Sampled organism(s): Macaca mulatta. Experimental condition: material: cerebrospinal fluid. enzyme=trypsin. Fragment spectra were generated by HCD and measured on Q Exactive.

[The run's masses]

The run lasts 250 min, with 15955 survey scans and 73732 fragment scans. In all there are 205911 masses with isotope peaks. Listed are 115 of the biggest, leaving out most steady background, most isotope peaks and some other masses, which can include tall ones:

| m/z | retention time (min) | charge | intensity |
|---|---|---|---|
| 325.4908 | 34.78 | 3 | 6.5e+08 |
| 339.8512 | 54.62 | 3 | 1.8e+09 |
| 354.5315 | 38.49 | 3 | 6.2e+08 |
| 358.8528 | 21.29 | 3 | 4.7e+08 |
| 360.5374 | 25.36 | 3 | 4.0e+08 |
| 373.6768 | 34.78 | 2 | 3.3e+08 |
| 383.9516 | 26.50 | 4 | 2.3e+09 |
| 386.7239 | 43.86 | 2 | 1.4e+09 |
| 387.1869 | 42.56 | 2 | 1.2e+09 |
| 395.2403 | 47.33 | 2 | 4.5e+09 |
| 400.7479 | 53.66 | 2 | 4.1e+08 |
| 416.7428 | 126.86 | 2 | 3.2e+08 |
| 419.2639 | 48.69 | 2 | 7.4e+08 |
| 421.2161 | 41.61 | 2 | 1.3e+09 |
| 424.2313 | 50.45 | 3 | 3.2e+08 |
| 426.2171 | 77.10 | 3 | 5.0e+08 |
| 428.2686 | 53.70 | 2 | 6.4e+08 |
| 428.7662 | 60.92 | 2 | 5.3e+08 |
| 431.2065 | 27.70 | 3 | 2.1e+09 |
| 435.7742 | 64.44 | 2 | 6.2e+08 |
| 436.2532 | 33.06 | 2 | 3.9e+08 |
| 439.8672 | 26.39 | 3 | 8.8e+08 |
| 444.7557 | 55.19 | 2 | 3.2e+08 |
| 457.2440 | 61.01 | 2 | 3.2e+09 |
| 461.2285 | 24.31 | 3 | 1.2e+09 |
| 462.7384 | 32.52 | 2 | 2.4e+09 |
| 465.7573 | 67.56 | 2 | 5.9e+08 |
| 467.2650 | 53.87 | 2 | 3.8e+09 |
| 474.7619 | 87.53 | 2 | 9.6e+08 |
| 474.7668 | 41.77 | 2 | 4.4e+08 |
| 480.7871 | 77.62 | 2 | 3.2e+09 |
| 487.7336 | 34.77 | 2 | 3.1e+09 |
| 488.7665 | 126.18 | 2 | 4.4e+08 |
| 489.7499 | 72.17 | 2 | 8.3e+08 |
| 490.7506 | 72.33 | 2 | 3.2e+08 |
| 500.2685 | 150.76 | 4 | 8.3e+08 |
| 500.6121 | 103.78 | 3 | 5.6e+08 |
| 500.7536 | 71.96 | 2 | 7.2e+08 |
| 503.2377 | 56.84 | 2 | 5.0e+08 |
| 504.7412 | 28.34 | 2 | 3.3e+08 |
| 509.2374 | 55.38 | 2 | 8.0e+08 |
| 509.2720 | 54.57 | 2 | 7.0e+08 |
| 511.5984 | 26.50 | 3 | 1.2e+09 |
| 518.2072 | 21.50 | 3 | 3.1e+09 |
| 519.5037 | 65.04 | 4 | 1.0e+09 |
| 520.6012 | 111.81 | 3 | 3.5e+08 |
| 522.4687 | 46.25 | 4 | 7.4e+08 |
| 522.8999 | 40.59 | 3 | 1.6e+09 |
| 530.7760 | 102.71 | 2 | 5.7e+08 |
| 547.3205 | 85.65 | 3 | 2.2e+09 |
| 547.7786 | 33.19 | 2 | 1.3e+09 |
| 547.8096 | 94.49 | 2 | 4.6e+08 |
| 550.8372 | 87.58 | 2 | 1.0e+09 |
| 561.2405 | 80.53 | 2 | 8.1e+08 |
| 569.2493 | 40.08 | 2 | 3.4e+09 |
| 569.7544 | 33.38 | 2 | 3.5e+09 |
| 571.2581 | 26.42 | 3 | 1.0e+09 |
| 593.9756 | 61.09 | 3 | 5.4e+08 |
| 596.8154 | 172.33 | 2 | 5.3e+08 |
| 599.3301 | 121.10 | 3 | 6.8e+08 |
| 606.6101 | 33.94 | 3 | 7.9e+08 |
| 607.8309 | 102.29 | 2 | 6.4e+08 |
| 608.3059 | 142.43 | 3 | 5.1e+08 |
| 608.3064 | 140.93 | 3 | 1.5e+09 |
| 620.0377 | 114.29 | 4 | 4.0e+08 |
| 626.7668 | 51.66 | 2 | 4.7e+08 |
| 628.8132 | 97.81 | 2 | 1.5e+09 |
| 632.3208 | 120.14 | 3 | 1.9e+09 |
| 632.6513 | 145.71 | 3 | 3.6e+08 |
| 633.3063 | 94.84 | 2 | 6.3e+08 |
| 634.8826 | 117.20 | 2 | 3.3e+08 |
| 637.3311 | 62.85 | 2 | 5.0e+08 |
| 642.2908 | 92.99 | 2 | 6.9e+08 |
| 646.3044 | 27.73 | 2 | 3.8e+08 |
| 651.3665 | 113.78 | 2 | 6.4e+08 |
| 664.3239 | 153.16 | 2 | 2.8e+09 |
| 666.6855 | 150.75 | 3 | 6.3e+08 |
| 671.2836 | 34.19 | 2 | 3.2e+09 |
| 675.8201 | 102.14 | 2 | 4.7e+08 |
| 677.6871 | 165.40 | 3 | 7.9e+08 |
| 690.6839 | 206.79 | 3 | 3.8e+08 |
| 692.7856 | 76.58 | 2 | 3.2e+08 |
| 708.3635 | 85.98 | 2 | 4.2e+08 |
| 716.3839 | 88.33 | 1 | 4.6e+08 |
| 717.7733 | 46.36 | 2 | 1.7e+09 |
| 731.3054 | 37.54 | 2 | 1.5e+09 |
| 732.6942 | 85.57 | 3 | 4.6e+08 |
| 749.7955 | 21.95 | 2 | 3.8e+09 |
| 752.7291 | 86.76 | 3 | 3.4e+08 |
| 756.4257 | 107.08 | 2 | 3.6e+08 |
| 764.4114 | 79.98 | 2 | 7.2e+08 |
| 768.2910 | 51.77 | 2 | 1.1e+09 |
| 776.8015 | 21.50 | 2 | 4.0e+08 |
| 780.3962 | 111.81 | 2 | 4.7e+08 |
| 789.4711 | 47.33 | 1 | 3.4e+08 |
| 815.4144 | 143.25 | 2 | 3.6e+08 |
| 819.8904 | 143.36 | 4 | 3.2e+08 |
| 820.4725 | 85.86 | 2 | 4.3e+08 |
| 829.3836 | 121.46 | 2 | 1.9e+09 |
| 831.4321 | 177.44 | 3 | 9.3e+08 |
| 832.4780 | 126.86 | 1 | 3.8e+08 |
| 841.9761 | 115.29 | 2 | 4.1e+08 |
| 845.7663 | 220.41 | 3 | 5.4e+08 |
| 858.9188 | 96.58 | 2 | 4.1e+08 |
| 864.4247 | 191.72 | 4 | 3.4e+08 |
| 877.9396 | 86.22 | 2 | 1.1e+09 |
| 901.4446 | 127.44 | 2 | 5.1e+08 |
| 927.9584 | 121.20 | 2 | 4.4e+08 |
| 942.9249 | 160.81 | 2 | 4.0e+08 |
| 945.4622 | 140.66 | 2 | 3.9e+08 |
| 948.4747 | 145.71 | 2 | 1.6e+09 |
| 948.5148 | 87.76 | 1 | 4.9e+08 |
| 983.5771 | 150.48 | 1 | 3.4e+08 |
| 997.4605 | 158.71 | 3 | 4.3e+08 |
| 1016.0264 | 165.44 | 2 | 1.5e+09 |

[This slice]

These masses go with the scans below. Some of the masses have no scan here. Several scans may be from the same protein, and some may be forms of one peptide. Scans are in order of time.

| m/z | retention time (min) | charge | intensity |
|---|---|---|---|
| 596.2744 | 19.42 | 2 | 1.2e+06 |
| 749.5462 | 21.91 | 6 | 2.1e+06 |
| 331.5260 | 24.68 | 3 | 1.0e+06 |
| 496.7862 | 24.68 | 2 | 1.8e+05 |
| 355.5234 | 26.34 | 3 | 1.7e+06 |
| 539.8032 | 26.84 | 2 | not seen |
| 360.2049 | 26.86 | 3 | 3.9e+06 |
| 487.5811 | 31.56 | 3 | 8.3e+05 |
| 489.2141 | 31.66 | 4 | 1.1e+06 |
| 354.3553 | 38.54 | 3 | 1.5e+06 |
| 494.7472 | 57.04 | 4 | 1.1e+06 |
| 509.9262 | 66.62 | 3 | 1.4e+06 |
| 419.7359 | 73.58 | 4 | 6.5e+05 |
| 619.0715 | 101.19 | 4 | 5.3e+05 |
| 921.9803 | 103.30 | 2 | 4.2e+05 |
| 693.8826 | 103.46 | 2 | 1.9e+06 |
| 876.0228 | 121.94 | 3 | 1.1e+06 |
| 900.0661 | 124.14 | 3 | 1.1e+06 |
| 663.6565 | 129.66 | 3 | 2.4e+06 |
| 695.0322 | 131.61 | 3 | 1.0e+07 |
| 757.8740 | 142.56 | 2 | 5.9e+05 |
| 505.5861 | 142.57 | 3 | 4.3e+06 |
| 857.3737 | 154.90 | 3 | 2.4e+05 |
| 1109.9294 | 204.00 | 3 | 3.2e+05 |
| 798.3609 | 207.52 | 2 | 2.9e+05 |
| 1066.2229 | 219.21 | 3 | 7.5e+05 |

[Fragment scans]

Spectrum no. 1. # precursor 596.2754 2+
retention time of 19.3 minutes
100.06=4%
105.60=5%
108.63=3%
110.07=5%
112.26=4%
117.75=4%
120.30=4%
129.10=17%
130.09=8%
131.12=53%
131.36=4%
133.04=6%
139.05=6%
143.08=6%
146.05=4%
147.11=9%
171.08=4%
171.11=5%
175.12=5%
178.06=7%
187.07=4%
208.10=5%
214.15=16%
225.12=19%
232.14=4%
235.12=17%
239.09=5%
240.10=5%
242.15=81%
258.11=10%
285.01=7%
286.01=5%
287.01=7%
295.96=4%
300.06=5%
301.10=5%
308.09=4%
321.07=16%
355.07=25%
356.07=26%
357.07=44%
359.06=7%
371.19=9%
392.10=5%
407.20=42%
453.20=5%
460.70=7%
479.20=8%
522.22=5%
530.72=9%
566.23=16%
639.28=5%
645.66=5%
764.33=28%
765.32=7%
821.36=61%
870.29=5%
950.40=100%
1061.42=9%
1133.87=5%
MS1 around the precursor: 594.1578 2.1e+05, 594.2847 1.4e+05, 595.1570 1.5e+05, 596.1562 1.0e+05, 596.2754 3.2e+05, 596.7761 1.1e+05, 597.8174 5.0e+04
Match: LQEGPTSC[+57.0215]SGR
Chance of being right: 99%
Not ruled out: none
From: Scavenger receptor cysteine-rich type 1 protein M130 (CD163, F7DAU3)
Ions assigned:
  175.12 y1
  232.14 y2
  479.20 y4
  566.23 y5
  764.33 y7
  821.36 y8
  950.40 y9
  242.15 b2
  371.19 b3
  1061.42 y10-NH3
  530.72 y10-H2O++
  225.12 b2-NH3
  214.15 a2
  187.07 internal EG
  240.10 internal QE-H2O
  258.11 internal QE
  133.04 imm C(cam)

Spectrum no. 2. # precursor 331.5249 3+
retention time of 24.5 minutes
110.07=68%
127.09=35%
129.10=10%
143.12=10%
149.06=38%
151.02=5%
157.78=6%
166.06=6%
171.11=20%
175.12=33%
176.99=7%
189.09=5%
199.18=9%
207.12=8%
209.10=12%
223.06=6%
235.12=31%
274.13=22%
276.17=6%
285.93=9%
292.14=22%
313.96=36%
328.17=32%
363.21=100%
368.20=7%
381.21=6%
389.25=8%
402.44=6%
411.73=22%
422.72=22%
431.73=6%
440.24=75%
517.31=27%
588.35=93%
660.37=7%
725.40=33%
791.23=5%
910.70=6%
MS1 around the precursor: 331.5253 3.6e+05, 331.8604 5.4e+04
Match: LGPHAQLTR
Chance of being right: 99%
Not ruled out: none
From: VPS10 domain-containing receptor SorCS2 (SORCS2, F6XCR7)
Ions assigned:
  175.12 y1
  276.17 y2
  389.25 y3
  517.31 y4
  588.35 y5
  725.40 y6
  363.21 y6++
  411.73 y7++
  440.24 y8++
  171.11 b2
  431.73 y8-NH3++
  143.12 a2
  207.12 internal PH-CO
  209.10 internal HA
  235.12 internal PH
  292.14 internal GPH
  110.07 imm H

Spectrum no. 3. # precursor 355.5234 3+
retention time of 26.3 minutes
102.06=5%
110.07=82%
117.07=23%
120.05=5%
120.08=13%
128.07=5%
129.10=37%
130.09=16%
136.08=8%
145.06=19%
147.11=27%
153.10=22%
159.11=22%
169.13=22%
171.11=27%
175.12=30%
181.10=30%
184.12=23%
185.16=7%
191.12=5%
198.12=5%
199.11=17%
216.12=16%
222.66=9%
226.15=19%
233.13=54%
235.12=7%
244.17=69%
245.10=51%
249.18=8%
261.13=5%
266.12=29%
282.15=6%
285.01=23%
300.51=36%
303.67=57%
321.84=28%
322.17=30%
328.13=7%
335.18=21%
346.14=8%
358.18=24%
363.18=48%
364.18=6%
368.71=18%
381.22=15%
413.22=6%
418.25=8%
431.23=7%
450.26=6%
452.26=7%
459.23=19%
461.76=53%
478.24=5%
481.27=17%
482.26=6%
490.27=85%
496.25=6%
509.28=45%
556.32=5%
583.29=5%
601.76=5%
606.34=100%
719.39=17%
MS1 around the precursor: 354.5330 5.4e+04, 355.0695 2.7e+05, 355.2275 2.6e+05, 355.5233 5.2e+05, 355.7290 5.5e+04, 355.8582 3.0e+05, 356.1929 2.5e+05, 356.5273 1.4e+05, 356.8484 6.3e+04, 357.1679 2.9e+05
Match: TPM[+15.9949]IPGAHPK
Chance of being right: 99%
Not ruled out: none
From: Proline-rich transmembrane protein 3 (PRRT3, F7HJU3)
Ions assigned:
  147.11 y1
  244.17 y2
  381.22 y3
  191.12 y3++
  452.26 y4
  509.28 y5
  606.34 y6
  303.67 y6++
  482.26 y9++
  321.84 y9+++
  199.11 b2
  346.14 b3
  459.23 b4
  129.10 y1-H2O
  130.09 y1-NH3
  226.15 y2-H2O
  450.26 y9-CH4SO++
  181.10 b2-H2O
  282.15 b3-CH4SO
  328.13 b3-H2O
  171.11 a2
  431.23 a4
  266.12 internal GAH
  358.18 internal PM[+15.9949]I
  363.18 internal PGAH
  583.29 internal PM[+15.9949]IPGA
  110.07 imm H
  322.17 y9+++ 13C

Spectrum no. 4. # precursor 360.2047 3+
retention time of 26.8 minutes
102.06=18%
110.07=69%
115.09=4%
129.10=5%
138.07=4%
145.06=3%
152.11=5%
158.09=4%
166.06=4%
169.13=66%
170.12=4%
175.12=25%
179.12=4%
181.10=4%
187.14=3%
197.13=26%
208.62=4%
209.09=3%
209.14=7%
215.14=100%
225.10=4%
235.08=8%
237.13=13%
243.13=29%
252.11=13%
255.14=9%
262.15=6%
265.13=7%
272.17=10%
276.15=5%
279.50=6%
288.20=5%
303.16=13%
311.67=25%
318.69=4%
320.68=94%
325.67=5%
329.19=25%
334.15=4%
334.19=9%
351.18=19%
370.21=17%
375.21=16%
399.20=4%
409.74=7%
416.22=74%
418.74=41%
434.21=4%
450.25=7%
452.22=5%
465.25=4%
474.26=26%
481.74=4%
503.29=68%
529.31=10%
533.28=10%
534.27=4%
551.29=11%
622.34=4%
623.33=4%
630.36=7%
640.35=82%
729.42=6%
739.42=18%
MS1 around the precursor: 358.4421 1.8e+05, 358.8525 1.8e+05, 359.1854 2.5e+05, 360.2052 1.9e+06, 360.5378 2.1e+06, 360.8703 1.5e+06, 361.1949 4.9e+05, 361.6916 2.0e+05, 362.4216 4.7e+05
Match: LEPVHSQLR
Chance of being right: 99%
Not ruled out: none
From: Peptidoglycan recognition protein 2 (PGLYRP2, F6YYJ9)
Ions assigned:
  175.12 y1
  288.20 y2
  503.29 y4
  640.35 y5
  320.68 y5++
  739.42 y6
  370.21 y6++
  418.74 y7++
  279.50 y7+++
  243.13 b2
  158.09 y1-NH3
  622.34 y5-H2O
  623.33 y5-NH3
  311.67 y5-H2O++
  409.74 y7-H2O++
  474.26 y8-H2O++
  215.14 a2
  169.13 internal PV-CO
  197.13 internal PV
  209.14 internal VH-CO
  225.10 internal HS
  237.13 internal VH
  334.19 internal PVH
  452.22 internal VHSQ
  102.06 imm E
  110.07 imm H
Probable co-eluting peptide: VNHVTLSGPR (3+, m/z 360.54): y2 272.17, y3 329.19, b3 351.18, y4 416.22, b4 450.25, y5 529.31, b5 551.29, y7 729.42

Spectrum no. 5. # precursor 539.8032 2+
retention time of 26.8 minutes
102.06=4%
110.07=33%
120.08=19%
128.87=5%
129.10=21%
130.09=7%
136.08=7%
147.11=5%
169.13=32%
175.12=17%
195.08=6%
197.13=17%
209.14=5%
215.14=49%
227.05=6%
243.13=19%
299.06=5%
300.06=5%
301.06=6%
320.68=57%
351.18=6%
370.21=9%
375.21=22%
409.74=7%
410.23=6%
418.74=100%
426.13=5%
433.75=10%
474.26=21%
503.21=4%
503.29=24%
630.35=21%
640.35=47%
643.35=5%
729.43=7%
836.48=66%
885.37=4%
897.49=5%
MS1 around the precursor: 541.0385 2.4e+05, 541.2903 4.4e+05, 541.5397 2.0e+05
Same neutral mass as scan 4, in a different charge state and at about the same time. Shared peaks include scan 4's b2, y1, y4, y5, y5++, y6++ and y7++.
Match: LEPVHSQLR
Chance of being right: 98%
Not ruled out: none
From: Peptidoglycan recognition protein 2 (PGLYRP2, F6YYJ9)
Ions assigned:
  175.12 y1
  503.29 y4
  640.35 y5
  320.68 y5++
  370.21 y6++
  836.48 y7
  418.74 y7++
  243.13 b2
  409.74 y7-H2O++
  410.23 y7-NH3++
  474.26 y8-H2O++
  215.14 a2
  169.13 internal PV-CO
  197.13 internal PV
  102.06 imm E
  110.07 imm H

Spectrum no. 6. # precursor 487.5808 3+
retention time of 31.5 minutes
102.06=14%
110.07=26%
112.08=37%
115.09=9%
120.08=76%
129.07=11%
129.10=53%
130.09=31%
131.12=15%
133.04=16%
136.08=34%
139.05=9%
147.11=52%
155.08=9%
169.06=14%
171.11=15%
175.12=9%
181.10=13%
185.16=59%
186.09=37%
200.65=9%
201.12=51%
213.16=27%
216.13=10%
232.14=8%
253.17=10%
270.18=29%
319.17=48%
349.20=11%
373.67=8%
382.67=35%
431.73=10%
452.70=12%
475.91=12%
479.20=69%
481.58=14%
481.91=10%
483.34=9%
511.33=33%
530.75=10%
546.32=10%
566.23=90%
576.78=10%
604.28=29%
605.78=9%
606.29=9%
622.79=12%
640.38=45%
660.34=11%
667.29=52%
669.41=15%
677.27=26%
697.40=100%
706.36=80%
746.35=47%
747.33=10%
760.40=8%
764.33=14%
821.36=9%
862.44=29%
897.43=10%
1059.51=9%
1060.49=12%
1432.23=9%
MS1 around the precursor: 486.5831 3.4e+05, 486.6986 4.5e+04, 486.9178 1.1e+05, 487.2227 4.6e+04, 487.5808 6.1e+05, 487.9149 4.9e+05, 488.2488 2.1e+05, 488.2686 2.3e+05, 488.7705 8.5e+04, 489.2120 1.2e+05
Compared with scan 1, this peptide measures about 269.18 Da heavier. The peaks in common include that scan's y1, y2, y4, y5, y7 and y8. Shifted by that mass: that scan's b2 to 511.33 (b4 here), b3 to 640.38 (b5 here).
Match: IRLQEGPTSC[+57.0215]SGR
Chance of being right: 99%
Not ruled out: none
From: Scavenger receptor cysteine-rich type 1 protein M130 (CD163, F7DAU3)
Ions assigned:
  175.12 y1
  232.14 y2
  319.17 y3
  479.20 y4
  566.23 y5
  667.29 y6
  764.33 y7
  382.67 y7++
  821.36 y8
  511.33 b4
  640.38 b5
  697.40 b6
  349.20 b6++
  373.67 y7-H2O++
  253.17 b2-NH3
  606.29 b11-H2O++
  483.34 a4
  669.41 a6
  481.58 parent-H2O+++
  481.91 parent-NH3+++
  102.06 imm E
  133.04 imm C(cam)

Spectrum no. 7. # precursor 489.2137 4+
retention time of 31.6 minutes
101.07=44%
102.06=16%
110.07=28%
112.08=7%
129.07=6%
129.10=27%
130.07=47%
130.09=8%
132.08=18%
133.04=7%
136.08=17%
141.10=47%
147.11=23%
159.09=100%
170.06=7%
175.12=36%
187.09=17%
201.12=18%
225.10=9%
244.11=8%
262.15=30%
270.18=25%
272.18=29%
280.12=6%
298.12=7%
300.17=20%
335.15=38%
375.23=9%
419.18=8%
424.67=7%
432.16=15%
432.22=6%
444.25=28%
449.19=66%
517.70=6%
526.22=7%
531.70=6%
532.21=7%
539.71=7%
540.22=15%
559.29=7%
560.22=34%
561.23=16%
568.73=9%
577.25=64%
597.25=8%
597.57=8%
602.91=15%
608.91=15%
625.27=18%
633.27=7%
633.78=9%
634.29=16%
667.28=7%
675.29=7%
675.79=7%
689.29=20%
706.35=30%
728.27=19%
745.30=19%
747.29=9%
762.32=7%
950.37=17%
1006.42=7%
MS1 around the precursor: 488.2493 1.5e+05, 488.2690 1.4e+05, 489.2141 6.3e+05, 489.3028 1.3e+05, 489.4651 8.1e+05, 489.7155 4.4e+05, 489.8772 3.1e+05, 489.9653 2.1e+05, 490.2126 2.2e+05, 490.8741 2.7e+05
Match: IWQC[+57.0215]HSHGWGQQNC[+57.0215]R
Chance of being right: 99%
Not ruled out: none
From: Scavenger receptor cysteine-rich type 1 protein M130 (CD163, F7DAU3)
Ions assigned:
  175.12 y1
  335.15 y2
  449.19 y3
  225.10 y3++
  577.25 y4
  762.32 y6
  300.17 b2
  1006.42 b8
  625.27 b10++
  689.29 b11++
  432.16 y3-NH3
  560.22 y4-NH3
  745.30 y6-NH3
  675.29 y11-NH3++
  272.18 a2
  244.11 internal GW
  419.18 internal HSHG
  101.07 imm Q
  110.07 imm H
  133.04 imm C(cam)
  159.09 imm W
  675.79 y11-NH3++ 13C

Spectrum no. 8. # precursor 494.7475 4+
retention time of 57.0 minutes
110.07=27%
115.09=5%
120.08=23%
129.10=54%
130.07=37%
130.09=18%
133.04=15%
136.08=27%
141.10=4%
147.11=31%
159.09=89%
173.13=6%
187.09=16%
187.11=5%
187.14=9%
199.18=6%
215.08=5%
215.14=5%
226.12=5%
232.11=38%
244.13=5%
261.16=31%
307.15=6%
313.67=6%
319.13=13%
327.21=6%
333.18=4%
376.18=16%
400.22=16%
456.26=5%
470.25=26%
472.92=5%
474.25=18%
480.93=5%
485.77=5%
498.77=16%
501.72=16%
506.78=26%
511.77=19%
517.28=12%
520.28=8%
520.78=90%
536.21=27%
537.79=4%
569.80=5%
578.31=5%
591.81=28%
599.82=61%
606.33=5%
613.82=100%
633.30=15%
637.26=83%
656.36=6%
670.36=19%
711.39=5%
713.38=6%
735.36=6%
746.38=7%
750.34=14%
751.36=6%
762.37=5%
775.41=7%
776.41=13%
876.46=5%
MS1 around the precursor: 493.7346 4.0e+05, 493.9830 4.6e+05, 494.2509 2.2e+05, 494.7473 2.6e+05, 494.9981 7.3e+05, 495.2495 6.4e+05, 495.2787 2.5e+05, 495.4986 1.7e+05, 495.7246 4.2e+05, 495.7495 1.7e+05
Match: RLARPSEETWITC[+57.0215]DNK
Chance of being right: 99%
Not ruled out: none
From: Scavenger receptor cysteine-rich type 1 protein M130 (CD163, F7DAU3)
Ions assigned:
  147.11 y1
  261.16 y2
  376.18 y3
  536.21 y4
  637.26 y5
  319.13 y5++
  750.34 y6
  470.25 b8++
  520.78 b9++
  613.82 b10++
  670.36 b11++
  480.93 b12+++
  129.10 y1-H2O
  130.09 y1-NH3
  244.13 y2-NH3
  511.77 b9-H2O++
  187.14 internal IT-CO
  215.14 internal IT
  133.04 imm C(cam)
  159.09 imm W

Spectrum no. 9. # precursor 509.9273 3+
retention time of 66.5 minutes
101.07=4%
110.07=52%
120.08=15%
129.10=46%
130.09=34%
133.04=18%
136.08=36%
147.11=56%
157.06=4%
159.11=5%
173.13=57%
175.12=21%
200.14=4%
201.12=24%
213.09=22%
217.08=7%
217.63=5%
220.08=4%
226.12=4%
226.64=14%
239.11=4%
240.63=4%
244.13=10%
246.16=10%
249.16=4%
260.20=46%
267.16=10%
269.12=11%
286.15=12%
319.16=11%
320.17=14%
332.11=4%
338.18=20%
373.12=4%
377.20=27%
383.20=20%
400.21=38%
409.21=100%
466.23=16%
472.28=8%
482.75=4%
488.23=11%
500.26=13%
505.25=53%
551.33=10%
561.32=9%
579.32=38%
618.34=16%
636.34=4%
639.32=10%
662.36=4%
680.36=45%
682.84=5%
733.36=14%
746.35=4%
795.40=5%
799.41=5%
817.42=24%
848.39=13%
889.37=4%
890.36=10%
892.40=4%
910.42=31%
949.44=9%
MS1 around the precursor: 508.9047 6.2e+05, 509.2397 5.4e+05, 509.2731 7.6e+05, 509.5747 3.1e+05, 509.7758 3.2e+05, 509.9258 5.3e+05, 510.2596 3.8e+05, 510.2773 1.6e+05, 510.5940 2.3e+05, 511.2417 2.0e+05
Match: ERPPVTDDLQMAR
Chance of being right: 90%
Not ruled out: none
From: Proline-rich transmembrane protein 3 (PRRT3, F7HJU3)
Ions assigned:
  175.12 y1
  246.16 y2
  377.20 y3
  505.25 y4
  618.34 y5
  733.36 y6
  848.39 y7
  949.44 y8
  286.15 b2
  383.20 b3
  240.63 b4++
  579.32 b5
  795.40 b7
  910.42 b8
  488.23 y4-NH3
  269.12 b2-NH3
  561.32 b5-H2O
  662.36 b6-H2O
  551.33 a5
  332.11 internal TDD
  101.07 imm Q

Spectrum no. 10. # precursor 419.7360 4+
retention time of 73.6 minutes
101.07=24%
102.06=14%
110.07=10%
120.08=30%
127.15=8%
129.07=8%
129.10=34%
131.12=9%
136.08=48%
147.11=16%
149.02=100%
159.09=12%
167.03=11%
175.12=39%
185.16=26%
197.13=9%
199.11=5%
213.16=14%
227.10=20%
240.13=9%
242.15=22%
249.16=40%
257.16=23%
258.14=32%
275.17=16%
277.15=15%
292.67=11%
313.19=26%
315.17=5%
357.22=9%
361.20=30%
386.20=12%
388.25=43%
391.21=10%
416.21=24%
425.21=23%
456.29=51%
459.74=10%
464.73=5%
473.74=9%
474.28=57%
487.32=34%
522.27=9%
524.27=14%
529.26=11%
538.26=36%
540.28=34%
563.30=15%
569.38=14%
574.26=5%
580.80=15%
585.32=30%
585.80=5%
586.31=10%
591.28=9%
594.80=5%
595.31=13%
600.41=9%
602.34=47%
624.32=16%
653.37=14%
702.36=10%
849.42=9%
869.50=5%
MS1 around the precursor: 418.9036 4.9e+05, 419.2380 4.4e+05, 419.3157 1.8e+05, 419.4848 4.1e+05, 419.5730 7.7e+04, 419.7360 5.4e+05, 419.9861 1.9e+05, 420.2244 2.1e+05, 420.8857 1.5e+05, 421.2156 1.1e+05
Match: SRGDGTKFPELVIQK selected as M+1
Chance of being right: 99%
Not ruled out: none
From: Protocadherin-17 (PCDH17, F6XGK9)
Ions assigned:
  147.11 y1
  275.17 y2
  388.25 y3
  487.32 y4
  600.41 y5
  574.26 b6
  702.36 b7
  849.42 b8
  425.21 b8++
  473.74 b9++
  538.26 b10++
  594.80 b11++
  129.10 y1-H2O
  257.16 y2-H2O
  258.14 y2-NH3
  416.21 b8-H2O++
  464.73 b9-H2O++
  529.26 b10-H2O++
  585.80 b11-H2O++
  101.07 imm Q
  102.06 imm E
  120.08 imm F
  595.31 b11++ 13C

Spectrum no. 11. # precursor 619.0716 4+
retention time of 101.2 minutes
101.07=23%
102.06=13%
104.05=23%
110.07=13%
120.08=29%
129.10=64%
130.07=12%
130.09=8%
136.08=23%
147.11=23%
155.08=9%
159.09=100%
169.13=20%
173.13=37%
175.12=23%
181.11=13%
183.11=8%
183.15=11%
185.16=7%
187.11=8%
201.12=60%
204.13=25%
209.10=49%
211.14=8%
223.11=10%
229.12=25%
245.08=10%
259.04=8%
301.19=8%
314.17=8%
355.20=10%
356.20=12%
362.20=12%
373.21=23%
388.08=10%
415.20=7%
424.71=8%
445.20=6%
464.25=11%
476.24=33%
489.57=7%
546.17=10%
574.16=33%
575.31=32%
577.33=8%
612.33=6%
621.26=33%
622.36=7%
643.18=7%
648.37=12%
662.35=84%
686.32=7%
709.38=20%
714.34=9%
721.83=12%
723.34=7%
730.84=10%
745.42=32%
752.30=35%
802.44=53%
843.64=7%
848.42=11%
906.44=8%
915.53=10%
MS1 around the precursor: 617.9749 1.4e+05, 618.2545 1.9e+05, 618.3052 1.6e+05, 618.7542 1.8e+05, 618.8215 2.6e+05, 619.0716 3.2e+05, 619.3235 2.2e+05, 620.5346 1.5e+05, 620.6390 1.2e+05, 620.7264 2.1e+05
Match: HAPADEMPEKPVASPLGPALYGPK selected as M+1
Chance of being right: 98%
Not ruled out: none
From: Proline-rich transmembrane protein 3 (PRRT3, F7HJU3)
Ions assigned:
  147.11 y1
  301.19 y3
  464.25 y4
  577.33 y5
  648.37 y6
  745.42 y7
  373.21 y7++
  802.44 y8
  915.53 y9
  209.10 b2
  621.26 b6
  752.30 b7
  730.84 b14++
  129.10 y1-H2O
  130.09 y1-NH3
  721.83 b14-H2O++
  181.11 a2
  355.20 internal PEK
  622.36 internal PEKPVA
  102.06 imm E
  104.05 imm M
  110.07 imm H
  136.08 imm Y

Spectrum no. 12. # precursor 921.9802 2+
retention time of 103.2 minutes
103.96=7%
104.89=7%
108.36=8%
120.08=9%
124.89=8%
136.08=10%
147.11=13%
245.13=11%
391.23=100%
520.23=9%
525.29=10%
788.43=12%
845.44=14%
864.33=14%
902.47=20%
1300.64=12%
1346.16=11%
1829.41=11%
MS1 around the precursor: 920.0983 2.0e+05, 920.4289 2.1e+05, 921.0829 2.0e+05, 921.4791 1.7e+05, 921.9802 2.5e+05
Match: VLGGGGTGGGGGLGGPGGSVPFK selected as M+1
Chance of being right: 90%
Not ruled out: none
From: Protocadherin-17 (PCDH17, F6XGK9)
Ions assigned:
  147.11 y1
  391.23 y3
  788.43 y8
  845.44 y9
  902.47 y10
  1300.64 y16
  245.13 internal PF
  120.08 imm F

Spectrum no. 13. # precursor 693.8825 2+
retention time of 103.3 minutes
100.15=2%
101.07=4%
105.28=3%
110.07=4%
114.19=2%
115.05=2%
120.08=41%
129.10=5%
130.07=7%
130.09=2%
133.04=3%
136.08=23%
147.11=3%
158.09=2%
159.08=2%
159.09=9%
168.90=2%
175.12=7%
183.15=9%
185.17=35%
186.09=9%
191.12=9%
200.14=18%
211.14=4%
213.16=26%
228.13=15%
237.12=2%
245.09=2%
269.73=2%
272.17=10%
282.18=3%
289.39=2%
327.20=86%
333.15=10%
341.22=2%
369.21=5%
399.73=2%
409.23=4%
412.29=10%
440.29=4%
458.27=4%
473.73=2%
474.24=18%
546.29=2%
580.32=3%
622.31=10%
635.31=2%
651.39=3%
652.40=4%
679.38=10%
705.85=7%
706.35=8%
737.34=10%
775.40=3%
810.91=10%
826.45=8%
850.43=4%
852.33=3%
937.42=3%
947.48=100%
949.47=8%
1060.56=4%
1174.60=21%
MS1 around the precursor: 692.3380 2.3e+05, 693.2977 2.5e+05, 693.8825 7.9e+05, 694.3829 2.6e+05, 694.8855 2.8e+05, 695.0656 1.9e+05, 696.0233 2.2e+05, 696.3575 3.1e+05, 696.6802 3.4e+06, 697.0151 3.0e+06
Match: VINLPLDSTATSR
Chance of being right: 99%
Not ruled out: none
From: Peptidoglycan recognition protein 2 (PGLYRP2, F6YYJ9)
Ions assigned:
  175.12 y1
  622.31 y6
  737.34 y7
  850.43 y8
  947.48 y9
  474.24 y9++
  1060.56 y10
  1174.60 y11
  213.16 b2
  327.20 b3
  440.29 b4
  158.09 y1-NH3
  185.17 a2
  412.29 a4
  183.15 internal LP-CO
  200.14 internal IN-CO
  211.14 internal LP
  228.13 internal IN
  341.22 internal INL

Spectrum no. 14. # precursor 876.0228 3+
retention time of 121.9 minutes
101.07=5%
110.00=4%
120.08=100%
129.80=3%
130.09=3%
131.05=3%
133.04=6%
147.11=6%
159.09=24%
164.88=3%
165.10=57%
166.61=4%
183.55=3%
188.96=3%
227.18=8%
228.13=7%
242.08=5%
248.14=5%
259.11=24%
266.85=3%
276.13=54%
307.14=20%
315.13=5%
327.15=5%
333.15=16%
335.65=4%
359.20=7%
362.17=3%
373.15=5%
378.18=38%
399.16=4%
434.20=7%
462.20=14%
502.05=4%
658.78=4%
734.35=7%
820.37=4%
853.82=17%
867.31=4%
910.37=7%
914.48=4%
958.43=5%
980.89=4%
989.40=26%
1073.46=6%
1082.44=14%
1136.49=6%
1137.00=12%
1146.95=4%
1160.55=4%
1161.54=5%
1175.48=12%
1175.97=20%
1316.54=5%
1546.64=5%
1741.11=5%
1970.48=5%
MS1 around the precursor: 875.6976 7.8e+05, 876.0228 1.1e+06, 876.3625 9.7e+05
Match: FQGEWGTIC[+57.0215]DDGWDSHDAAVAC[+57.0215]K selected as M+1
Chance of being right: 90%
Not ruled out: none
From: Scavenger receptor cysteine-rich type 1 protein M130 (CD163, F7DAU3)
Ions assigned:
  147.11 y1
  307.14 y2
  378.18 y3
  734.35 y7
  958.43 y9
  1073.46 y10
  658.78 y12++
  1546.64 y14
  853.82 y15++
  910.37 y16++
  989.40 y18++
  1082.44 y19++
  1146.95 y20++
  1175.48 y21++
  276.13 b2
  333.15 b3
  462.20 b4
  130.09 y1-NH3
  980.89 y18-NH3++
  259.11 b2-NH3
  248.14 a2
  434.20 a4
  101.07 imm Q
  120.08 imm F
  133.04 imm C(cam)
  159.09 imm W

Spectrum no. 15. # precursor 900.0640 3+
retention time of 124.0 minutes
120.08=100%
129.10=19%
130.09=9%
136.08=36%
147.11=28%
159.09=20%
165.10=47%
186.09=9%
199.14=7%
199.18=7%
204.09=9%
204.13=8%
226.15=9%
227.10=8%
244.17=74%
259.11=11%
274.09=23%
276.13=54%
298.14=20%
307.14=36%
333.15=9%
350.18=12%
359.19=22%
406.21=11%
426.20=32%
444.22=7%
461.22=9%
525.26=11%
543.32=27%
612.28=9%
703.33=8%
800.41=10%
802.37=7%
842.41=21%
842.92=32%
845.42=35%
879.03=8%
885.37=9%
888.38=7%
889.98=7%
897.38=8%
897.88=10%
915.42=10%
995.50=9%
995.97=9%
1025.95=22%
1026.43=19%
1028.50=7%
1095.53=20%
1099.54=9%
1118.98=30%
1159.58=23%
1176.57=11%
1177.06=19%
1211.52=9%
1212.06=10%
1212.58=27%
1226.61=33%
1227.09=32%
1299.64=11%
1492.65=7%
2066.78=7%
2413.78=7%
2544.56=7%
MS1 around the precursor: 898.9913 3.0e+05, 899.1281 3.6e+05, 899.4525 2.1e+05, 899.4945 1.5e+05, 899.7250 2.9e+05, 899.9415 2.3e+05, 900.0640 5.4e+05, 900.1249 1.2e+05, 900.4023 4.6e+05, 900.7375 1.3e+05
Match: FQGQWGTVC[+57.0215]DDNFNIDHASVVC[+57.0215]K selected as M+1
Chance of being right: 90%
Not ruled out: none
From: Scavenger receptor cysteine-rich type 1 protein M130 (CD163, F7DAU3)
Ions assigned:
  147.11 y1
  307.14 y2
  406.21 y3
  800.41 y7
  897.38 y15++
  1025.95 y18++
  1118.98 y19++
  1211.52 y21++
  276.13 b2
  333.15 b3
  461.22 b4
  129.10 y1-H2O
  130.09 y1-NH3
  888.38 y15-H2O++
  259.11 b2-NH3
  120.08 imm F
  159.09 imm W
  897.88 y15++ 13C

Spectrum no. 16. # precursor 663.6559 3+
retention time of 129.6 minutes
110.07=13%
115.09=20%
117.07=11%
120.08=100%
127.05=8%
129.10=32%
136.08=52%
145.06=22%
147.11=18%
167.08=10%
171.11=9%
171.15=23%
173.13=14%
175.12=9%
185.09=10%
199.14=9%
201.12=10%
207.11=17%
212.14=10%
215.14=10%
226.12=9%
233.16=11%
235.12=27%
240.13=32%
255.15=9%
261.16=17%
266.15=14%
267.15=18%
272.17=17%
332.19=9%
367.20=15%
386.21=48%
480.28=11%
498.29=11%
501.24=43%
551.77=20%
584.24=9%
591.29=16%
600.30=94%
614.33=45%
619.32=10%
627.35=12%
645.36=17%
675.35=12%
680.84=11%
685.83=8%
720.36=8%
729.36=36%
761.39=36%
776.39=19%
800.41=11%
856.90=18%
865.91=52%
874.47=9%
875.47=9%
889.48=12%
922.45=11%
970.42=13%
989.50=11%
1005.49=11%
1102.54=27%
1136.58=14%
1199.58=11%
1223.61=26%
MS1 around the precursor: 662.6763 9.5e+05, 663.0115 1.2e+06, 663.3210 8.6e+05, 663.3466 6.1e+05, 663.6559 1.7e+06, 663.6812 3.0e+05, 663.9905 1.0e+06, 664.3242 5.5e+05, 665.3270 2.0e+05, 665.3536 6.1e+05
Match: GSLGSEPHSFDIFLDNPR selected as M+1
Chance of being right: 99%
Not ruled out: none
From: Proline-rich transmembrane protein 3 (PRRT3, F7HJU3)
Ions assigned:
  175.12 y1
  272.17 y2
  386.21 y3
  501.24 y4
  614.33 y5
  761.39 y6
  874.47 y7
  989.50 y8
  1136.58 y9
  1223.61 y10
  680.84 y11++
  729.36 y12++
  865.91 y15++
  922.45 y16++
  145.06 b2
  255.15 y2-NH3
  720.36 y12-H2O++
  856.90 y15-H2O++
  127.05 b2-H2O
  240.13 b3-H2O
  117.07 a2
  171.11 internal LG
  173.13 internal SL-CO
  201.12 internal SL
  233.16 internal IF-CO
  235.12 internal PH
  261.16 internal IF
  110.07 imm H
  120.08 imm F
  875.47 y7 13C

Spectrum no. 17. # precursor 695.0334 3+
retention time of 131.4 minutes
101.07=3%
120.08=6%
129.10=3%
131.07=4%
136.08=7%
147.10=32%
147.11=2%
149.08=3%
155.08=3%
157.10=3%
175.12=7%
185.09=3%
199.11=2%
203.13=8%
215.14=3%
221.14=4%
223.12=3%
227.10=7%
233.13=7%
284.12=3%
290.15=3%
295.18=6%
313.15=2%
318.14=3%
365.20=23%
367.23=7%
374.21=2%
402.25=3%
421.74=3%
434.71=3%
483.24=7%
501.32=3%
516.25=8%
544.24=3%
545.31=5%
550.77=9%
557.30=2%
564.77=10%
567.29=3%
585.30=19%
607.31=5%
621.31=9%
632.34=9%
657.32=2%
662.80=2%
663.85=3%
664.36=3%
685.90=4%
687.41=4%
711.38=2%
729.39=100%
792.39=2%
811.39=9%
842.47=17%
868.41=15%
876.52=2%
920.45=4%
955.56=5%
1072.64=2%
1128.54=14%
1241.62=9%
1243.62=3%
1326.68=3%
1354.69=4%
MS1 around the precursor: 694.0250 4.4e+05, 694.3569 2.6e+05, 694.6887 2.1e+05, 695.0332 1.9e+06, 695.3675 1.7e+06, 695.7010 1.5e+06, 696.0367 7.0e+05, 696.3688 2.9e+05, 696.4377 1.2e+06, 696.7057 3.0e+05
Match: no peptide assigned

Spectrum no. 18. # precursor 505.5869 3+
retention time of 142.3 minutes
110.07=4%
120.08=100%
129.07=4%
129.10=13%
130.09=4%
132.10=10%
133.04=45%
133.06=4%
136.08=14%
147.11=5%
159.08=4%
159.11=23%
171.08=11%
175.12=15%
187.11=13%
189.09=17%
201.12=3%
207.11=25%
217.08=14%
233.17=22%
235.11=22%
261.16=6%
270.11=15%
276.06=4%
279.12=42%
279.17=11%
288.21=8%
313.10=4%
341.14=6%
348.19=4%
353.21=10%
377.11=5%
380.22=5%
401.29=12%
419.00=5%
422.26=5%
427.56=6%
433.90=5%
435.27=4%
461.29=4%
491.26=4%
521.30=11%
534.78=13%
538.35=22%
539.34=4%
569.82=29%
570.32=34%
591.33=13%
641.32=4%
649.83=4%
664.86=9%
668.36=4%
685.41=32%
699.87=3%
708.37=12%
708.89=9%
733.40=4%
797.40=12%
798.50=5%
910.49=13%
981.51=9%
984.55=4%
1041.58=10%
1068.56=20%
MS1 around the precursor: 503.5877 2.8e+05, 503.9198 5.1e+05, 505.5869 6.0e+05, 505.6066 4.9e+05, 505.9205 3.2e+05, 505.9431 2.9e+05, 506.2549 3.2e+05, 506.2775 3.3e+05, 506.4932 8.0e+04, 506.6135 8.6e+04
Match: TDC[+57.0215]PGDALFHLLR
Chance of being right: 99%
Not ruled out: none
From: Peptidoglycan recognition protein 2 (PGLYRP2, F6YYJ9)
Ions assigned:
  175.12 y1
  288.21 y2
  401.29 y3
  538.35 y4
  685.41 y5
  798.50 y6
  435.27 y7++
  984.55 y8
  1041.58 y9
  521.30 y9++
  569.82 y10++
  380.22 y10+++
  649.83 y11++
  217.08 b2
  377.11 b3
  261.16 y4-NH3++
  641.32 y11-NH3++
  189.09 a2
  270.11 internal PGD
  341.14 internal PGDA
  110.07 imm H
  120.08 imm F
  133.04 imm C(cam)
  570.32 y10++ 13C

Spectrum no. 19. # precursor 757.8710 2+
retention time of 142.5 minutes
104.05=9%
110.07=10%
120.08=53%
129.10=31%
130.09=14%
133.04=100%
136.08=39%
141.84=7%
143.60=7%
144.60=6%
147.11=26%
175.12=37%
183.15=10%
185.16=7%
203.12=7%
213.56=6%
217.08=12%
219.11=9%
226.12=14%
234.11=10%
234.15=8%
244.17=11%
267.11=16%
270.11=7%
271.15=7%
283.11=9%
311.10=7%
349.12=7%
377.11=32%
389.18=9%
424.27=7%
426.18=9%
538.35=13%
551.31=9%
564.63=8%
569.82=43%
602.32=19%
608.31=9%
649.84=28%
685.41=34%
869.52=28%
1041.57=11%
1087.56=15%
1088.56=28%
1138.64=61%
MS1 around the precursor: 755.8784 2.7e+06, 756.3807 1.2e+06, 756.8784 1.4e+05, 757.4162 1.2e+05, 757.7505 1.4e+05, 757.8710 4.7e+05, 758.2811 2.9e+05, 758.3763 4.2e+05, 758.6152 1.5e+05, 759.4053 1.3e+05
The same neutral mass as scan 18, at another charge and at about the same time. Shared peaks include scan 18's b2, b3, y1, y4, y5, y9, y10++ and y11++.
Match: TDC[+57.0215]PGDALFHLLR
Chance of being right: 90%
Not ruled out: none
From: Peptidoglycan recognition protein 2 (PGLYRP2, F6YYJ9)
Ions assigned:
  175.12 y1
  538.35 y4
  685.41 y5
  869.52 y7
  1041.57 y9
  1138.64 y10
  569.82 y10++
  649.84 y11++
  217.08 b2
  377.11 b3
  349.12 a3
  270.11 internal PGD
  110.07 imm H
  120.08 imm F
  133.04 imm C(cam)

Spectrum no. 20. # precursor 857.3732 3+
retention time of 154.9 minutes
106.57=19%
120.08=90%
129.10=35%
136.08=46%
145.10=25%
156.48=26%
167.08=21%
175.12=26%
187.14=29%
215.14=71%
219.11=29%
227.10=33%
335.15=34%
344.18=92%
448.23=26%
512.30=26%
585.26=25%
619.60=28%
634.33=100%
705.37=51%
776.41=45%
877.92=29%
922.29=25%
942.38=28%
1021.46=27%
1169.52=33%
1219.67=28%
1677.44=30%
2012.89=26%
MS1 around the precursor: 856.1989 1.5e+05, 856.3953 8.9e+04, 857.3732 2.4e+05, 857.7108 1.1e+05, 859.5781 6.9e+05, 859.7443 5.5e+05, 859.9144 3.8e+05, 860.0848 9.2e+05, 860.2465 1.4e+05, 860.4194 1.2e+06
Match: HGDTWGSVC[+57.0215]DSDFSLEAASVLC[+57.0215]R selected as M+1
Chance of being right: 90%
Not ruled out: none
From: Scavenger receptor cysteine-rich type 1 protein M130 (CD163, F7DAU3)
Ions assigned:
  175.12 y1
  335.15 y2
  448.23 y3
  634.33 y5
  705.37 y6
  776.41 y7
  344.18 y6-H2O++
  120.08 imm F

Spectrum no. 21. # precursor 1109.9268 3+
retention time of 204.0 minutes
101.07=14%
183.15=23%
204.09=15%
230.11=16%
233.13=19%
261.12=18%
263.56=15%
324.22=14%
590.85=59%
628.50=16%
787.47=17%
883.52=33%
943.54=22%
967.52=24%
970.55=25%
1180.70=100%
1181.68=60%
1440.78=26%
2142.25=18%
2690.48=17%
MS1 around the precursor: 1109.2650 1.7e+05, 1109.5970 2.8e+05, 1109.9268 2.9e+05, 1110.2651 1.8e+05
Match: LYHFLLGVQSLDAAELDPYPLSPELQGVIK selected as M+2
Chance of being right: 45%
Not ruled out: LYHFLLGVQ[+0.9840]SLDAAELDPYPLSPELQGVIK selected as M+1 (10%)
Either deamidation, or the instrument picked a heavier isotope.
From: Peptidoglycan recognition protein 2 (PGLYRP2, F6YYJ9), if the peptide is right
Ions assigned, taking the likeliest candidate:
  883.52 y8
  970.55 y9
  1180.70 y11
  590.85 y11++
  1440.78 y13
  787.47 b6
  943.54 b8
  233.13 internal PY-CO
  261.12 internal PY
  101.07 imm Q

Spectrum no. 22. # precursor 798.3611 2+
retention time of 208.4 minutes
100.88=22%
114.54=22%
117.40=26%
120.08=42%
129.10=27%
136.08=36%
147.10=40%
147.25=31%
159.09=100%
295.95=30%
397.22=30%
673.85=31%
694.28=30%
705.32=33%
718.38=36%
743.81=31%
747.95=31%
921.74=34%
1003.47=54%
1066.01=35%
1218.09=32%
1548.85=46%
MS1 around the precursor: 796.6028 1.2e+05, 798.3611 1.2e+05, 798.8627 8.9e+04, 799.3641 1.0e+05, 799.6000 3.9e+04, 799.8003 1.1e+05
Match: none found

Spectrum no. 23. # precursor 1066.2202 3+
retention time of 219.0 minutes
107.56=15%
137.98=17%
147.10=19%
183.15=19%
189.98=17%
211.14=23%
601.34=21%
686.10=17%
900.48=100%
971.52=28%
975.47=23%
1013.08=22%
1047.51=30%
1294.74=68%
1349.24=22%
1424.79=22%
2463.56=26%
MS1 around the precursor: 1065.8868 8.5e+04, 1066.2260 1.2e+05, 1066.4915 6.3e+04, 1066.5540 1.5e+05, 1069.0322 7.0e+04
Match: EGQEYGVVLAPDGSTVAVEPLLAGLEAGLQGR selected as M+1
Chance of being right: 55%
Not ruled out: none
From: Peptidoglycan recognition protein 2 (PGLYRP2, F6YYJ9), if the peptide is right
Ions assigned:
  601.34 y6
  900.48 y9
  971.52 y10
  1294.74 y13
  975.47 b9
  183.15 internal PL-CO
  211.14 internal PL

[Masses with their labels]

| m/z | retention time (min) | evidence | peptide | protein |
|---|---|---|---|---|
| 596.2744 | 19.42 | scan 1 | LQEGPTSC[+57.0215]SGR | CD163 |
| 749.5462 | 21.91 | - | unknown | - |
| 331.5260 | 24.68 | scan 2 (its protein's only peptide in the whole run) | LGPHAQLTR | SORCS2 (rests on one peptide) |
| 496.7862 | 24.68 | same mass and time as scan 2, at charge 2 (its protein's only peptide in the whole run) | LGPHAQLTR | SORCS2 (rests on one peptide) |
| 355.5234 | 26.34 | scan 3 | TPM[+15.9949]IPGAHPK | PRRT3 |
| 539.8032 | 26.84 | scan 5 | LEPVHSQLR | PGLYRP2 |
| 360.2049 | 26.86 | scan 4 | LEPVHSQLR | PGLYRP2 |
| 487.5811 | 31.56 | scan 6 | IRLQEGPTSC[+57.0215]SGR | CD163 |
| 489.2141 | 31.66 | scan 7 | IWQC[+57.0215]HSHGWGQQNC[+57.0215]R | CD163 |
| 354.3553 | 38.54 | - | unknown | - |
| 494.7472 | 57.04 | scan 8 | RLARPSEETWITC[+57.0215]DNK | CD163 |
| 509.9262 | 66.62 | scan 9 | ERPPVTDDLQMAR | PRRT3 |
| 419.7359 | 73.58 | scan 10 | SRGDGTKFPELVIQK selected as M+1 | PCDH17 |
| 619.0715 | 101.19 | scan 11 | HAPADEMPEKPVASPLGPALYGPK selected as M+1 | PRRT3 |
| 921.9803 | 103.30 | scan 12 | VLGGGGTGGGGGLGGPGGSVPFK selected as M+1 | PCDH17 |
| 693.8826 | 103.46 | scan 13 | VINLPLDSTATSR | PGLYRP2 |
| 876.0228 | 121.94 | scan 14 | FQGEWGTIC[+57.0215]DDGWDSHDAAVAC[+57.0215]K selected as M+1 | CD163 |
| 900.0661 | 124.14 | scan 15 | FQGQWGTVC[+57.0215]DDNFNIDHASVVC[+57.0215]K selected as M+1 | CD163 |
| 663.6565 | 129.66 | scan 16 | GSLGSEPHSFDIFLDNPR selected as M+1 | PRRT3 |
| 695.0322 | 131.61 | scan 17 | unknown | - |
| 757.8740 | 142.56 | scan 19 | TDC[+57.0215]PGDALFHLLR | PGLYRP2 |
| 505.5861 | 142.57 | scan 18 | TDC[+57.0215]PGDALFHLLR | PGLYRP2 |
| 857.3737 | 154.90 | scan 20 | HGDTWGSVC[+57.0215]DSDFSLEAASVLC[+57.0215]R selected as M+1 | CD163 |
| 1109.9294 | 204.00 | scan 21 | LYHFLLGVQSLDAAELDPYPLSPELQGVIK selected as M+2 (only a guess) | PGLYRP2, if the peptide is right |
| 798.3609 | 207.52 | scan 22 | unknown | - |
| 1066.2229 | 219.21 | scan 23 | EGQEYGVVLAPDGSTVAVEPLLAGLEAGLQGR selected as M+1 (uncertain) | PGLYRP2, if the peptide is right |

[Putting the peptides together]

- Scans 1, 6, 7, 8, 14, 15 and 20: 7 peptides of Scavenger receptor cysteine-rich type 1 protein M130 (CD163, F7DAU3). These scans cover residues 176-198, 283-305, 495-517, 795-809 and 913-941 of its 1155 residues.
- Scans 3, 9, 11 and 16: 4 peptides of Proline-rich transmembrane protein 3 (PRRT3, F7HJU3). These scans cover residues 40-67, 78-101 and 109-121 of its 982 residues.
- Scans 4, 5, 13, 18 and 19: 3 peptides of Peptidoglycan recognition protein 2 (PGLYRP2, F6YYJ9). These scans cover residues 137-149, 346-354 and 528-540 of its 576 residues. Scans 21 and 23 may belong here too.
- Scans 10 and 12: 2 peptides of Protocadherin-17 (PCDH17, F6XGK9). These scans cover residues 185-199 and 391-413 of its 1159 residues.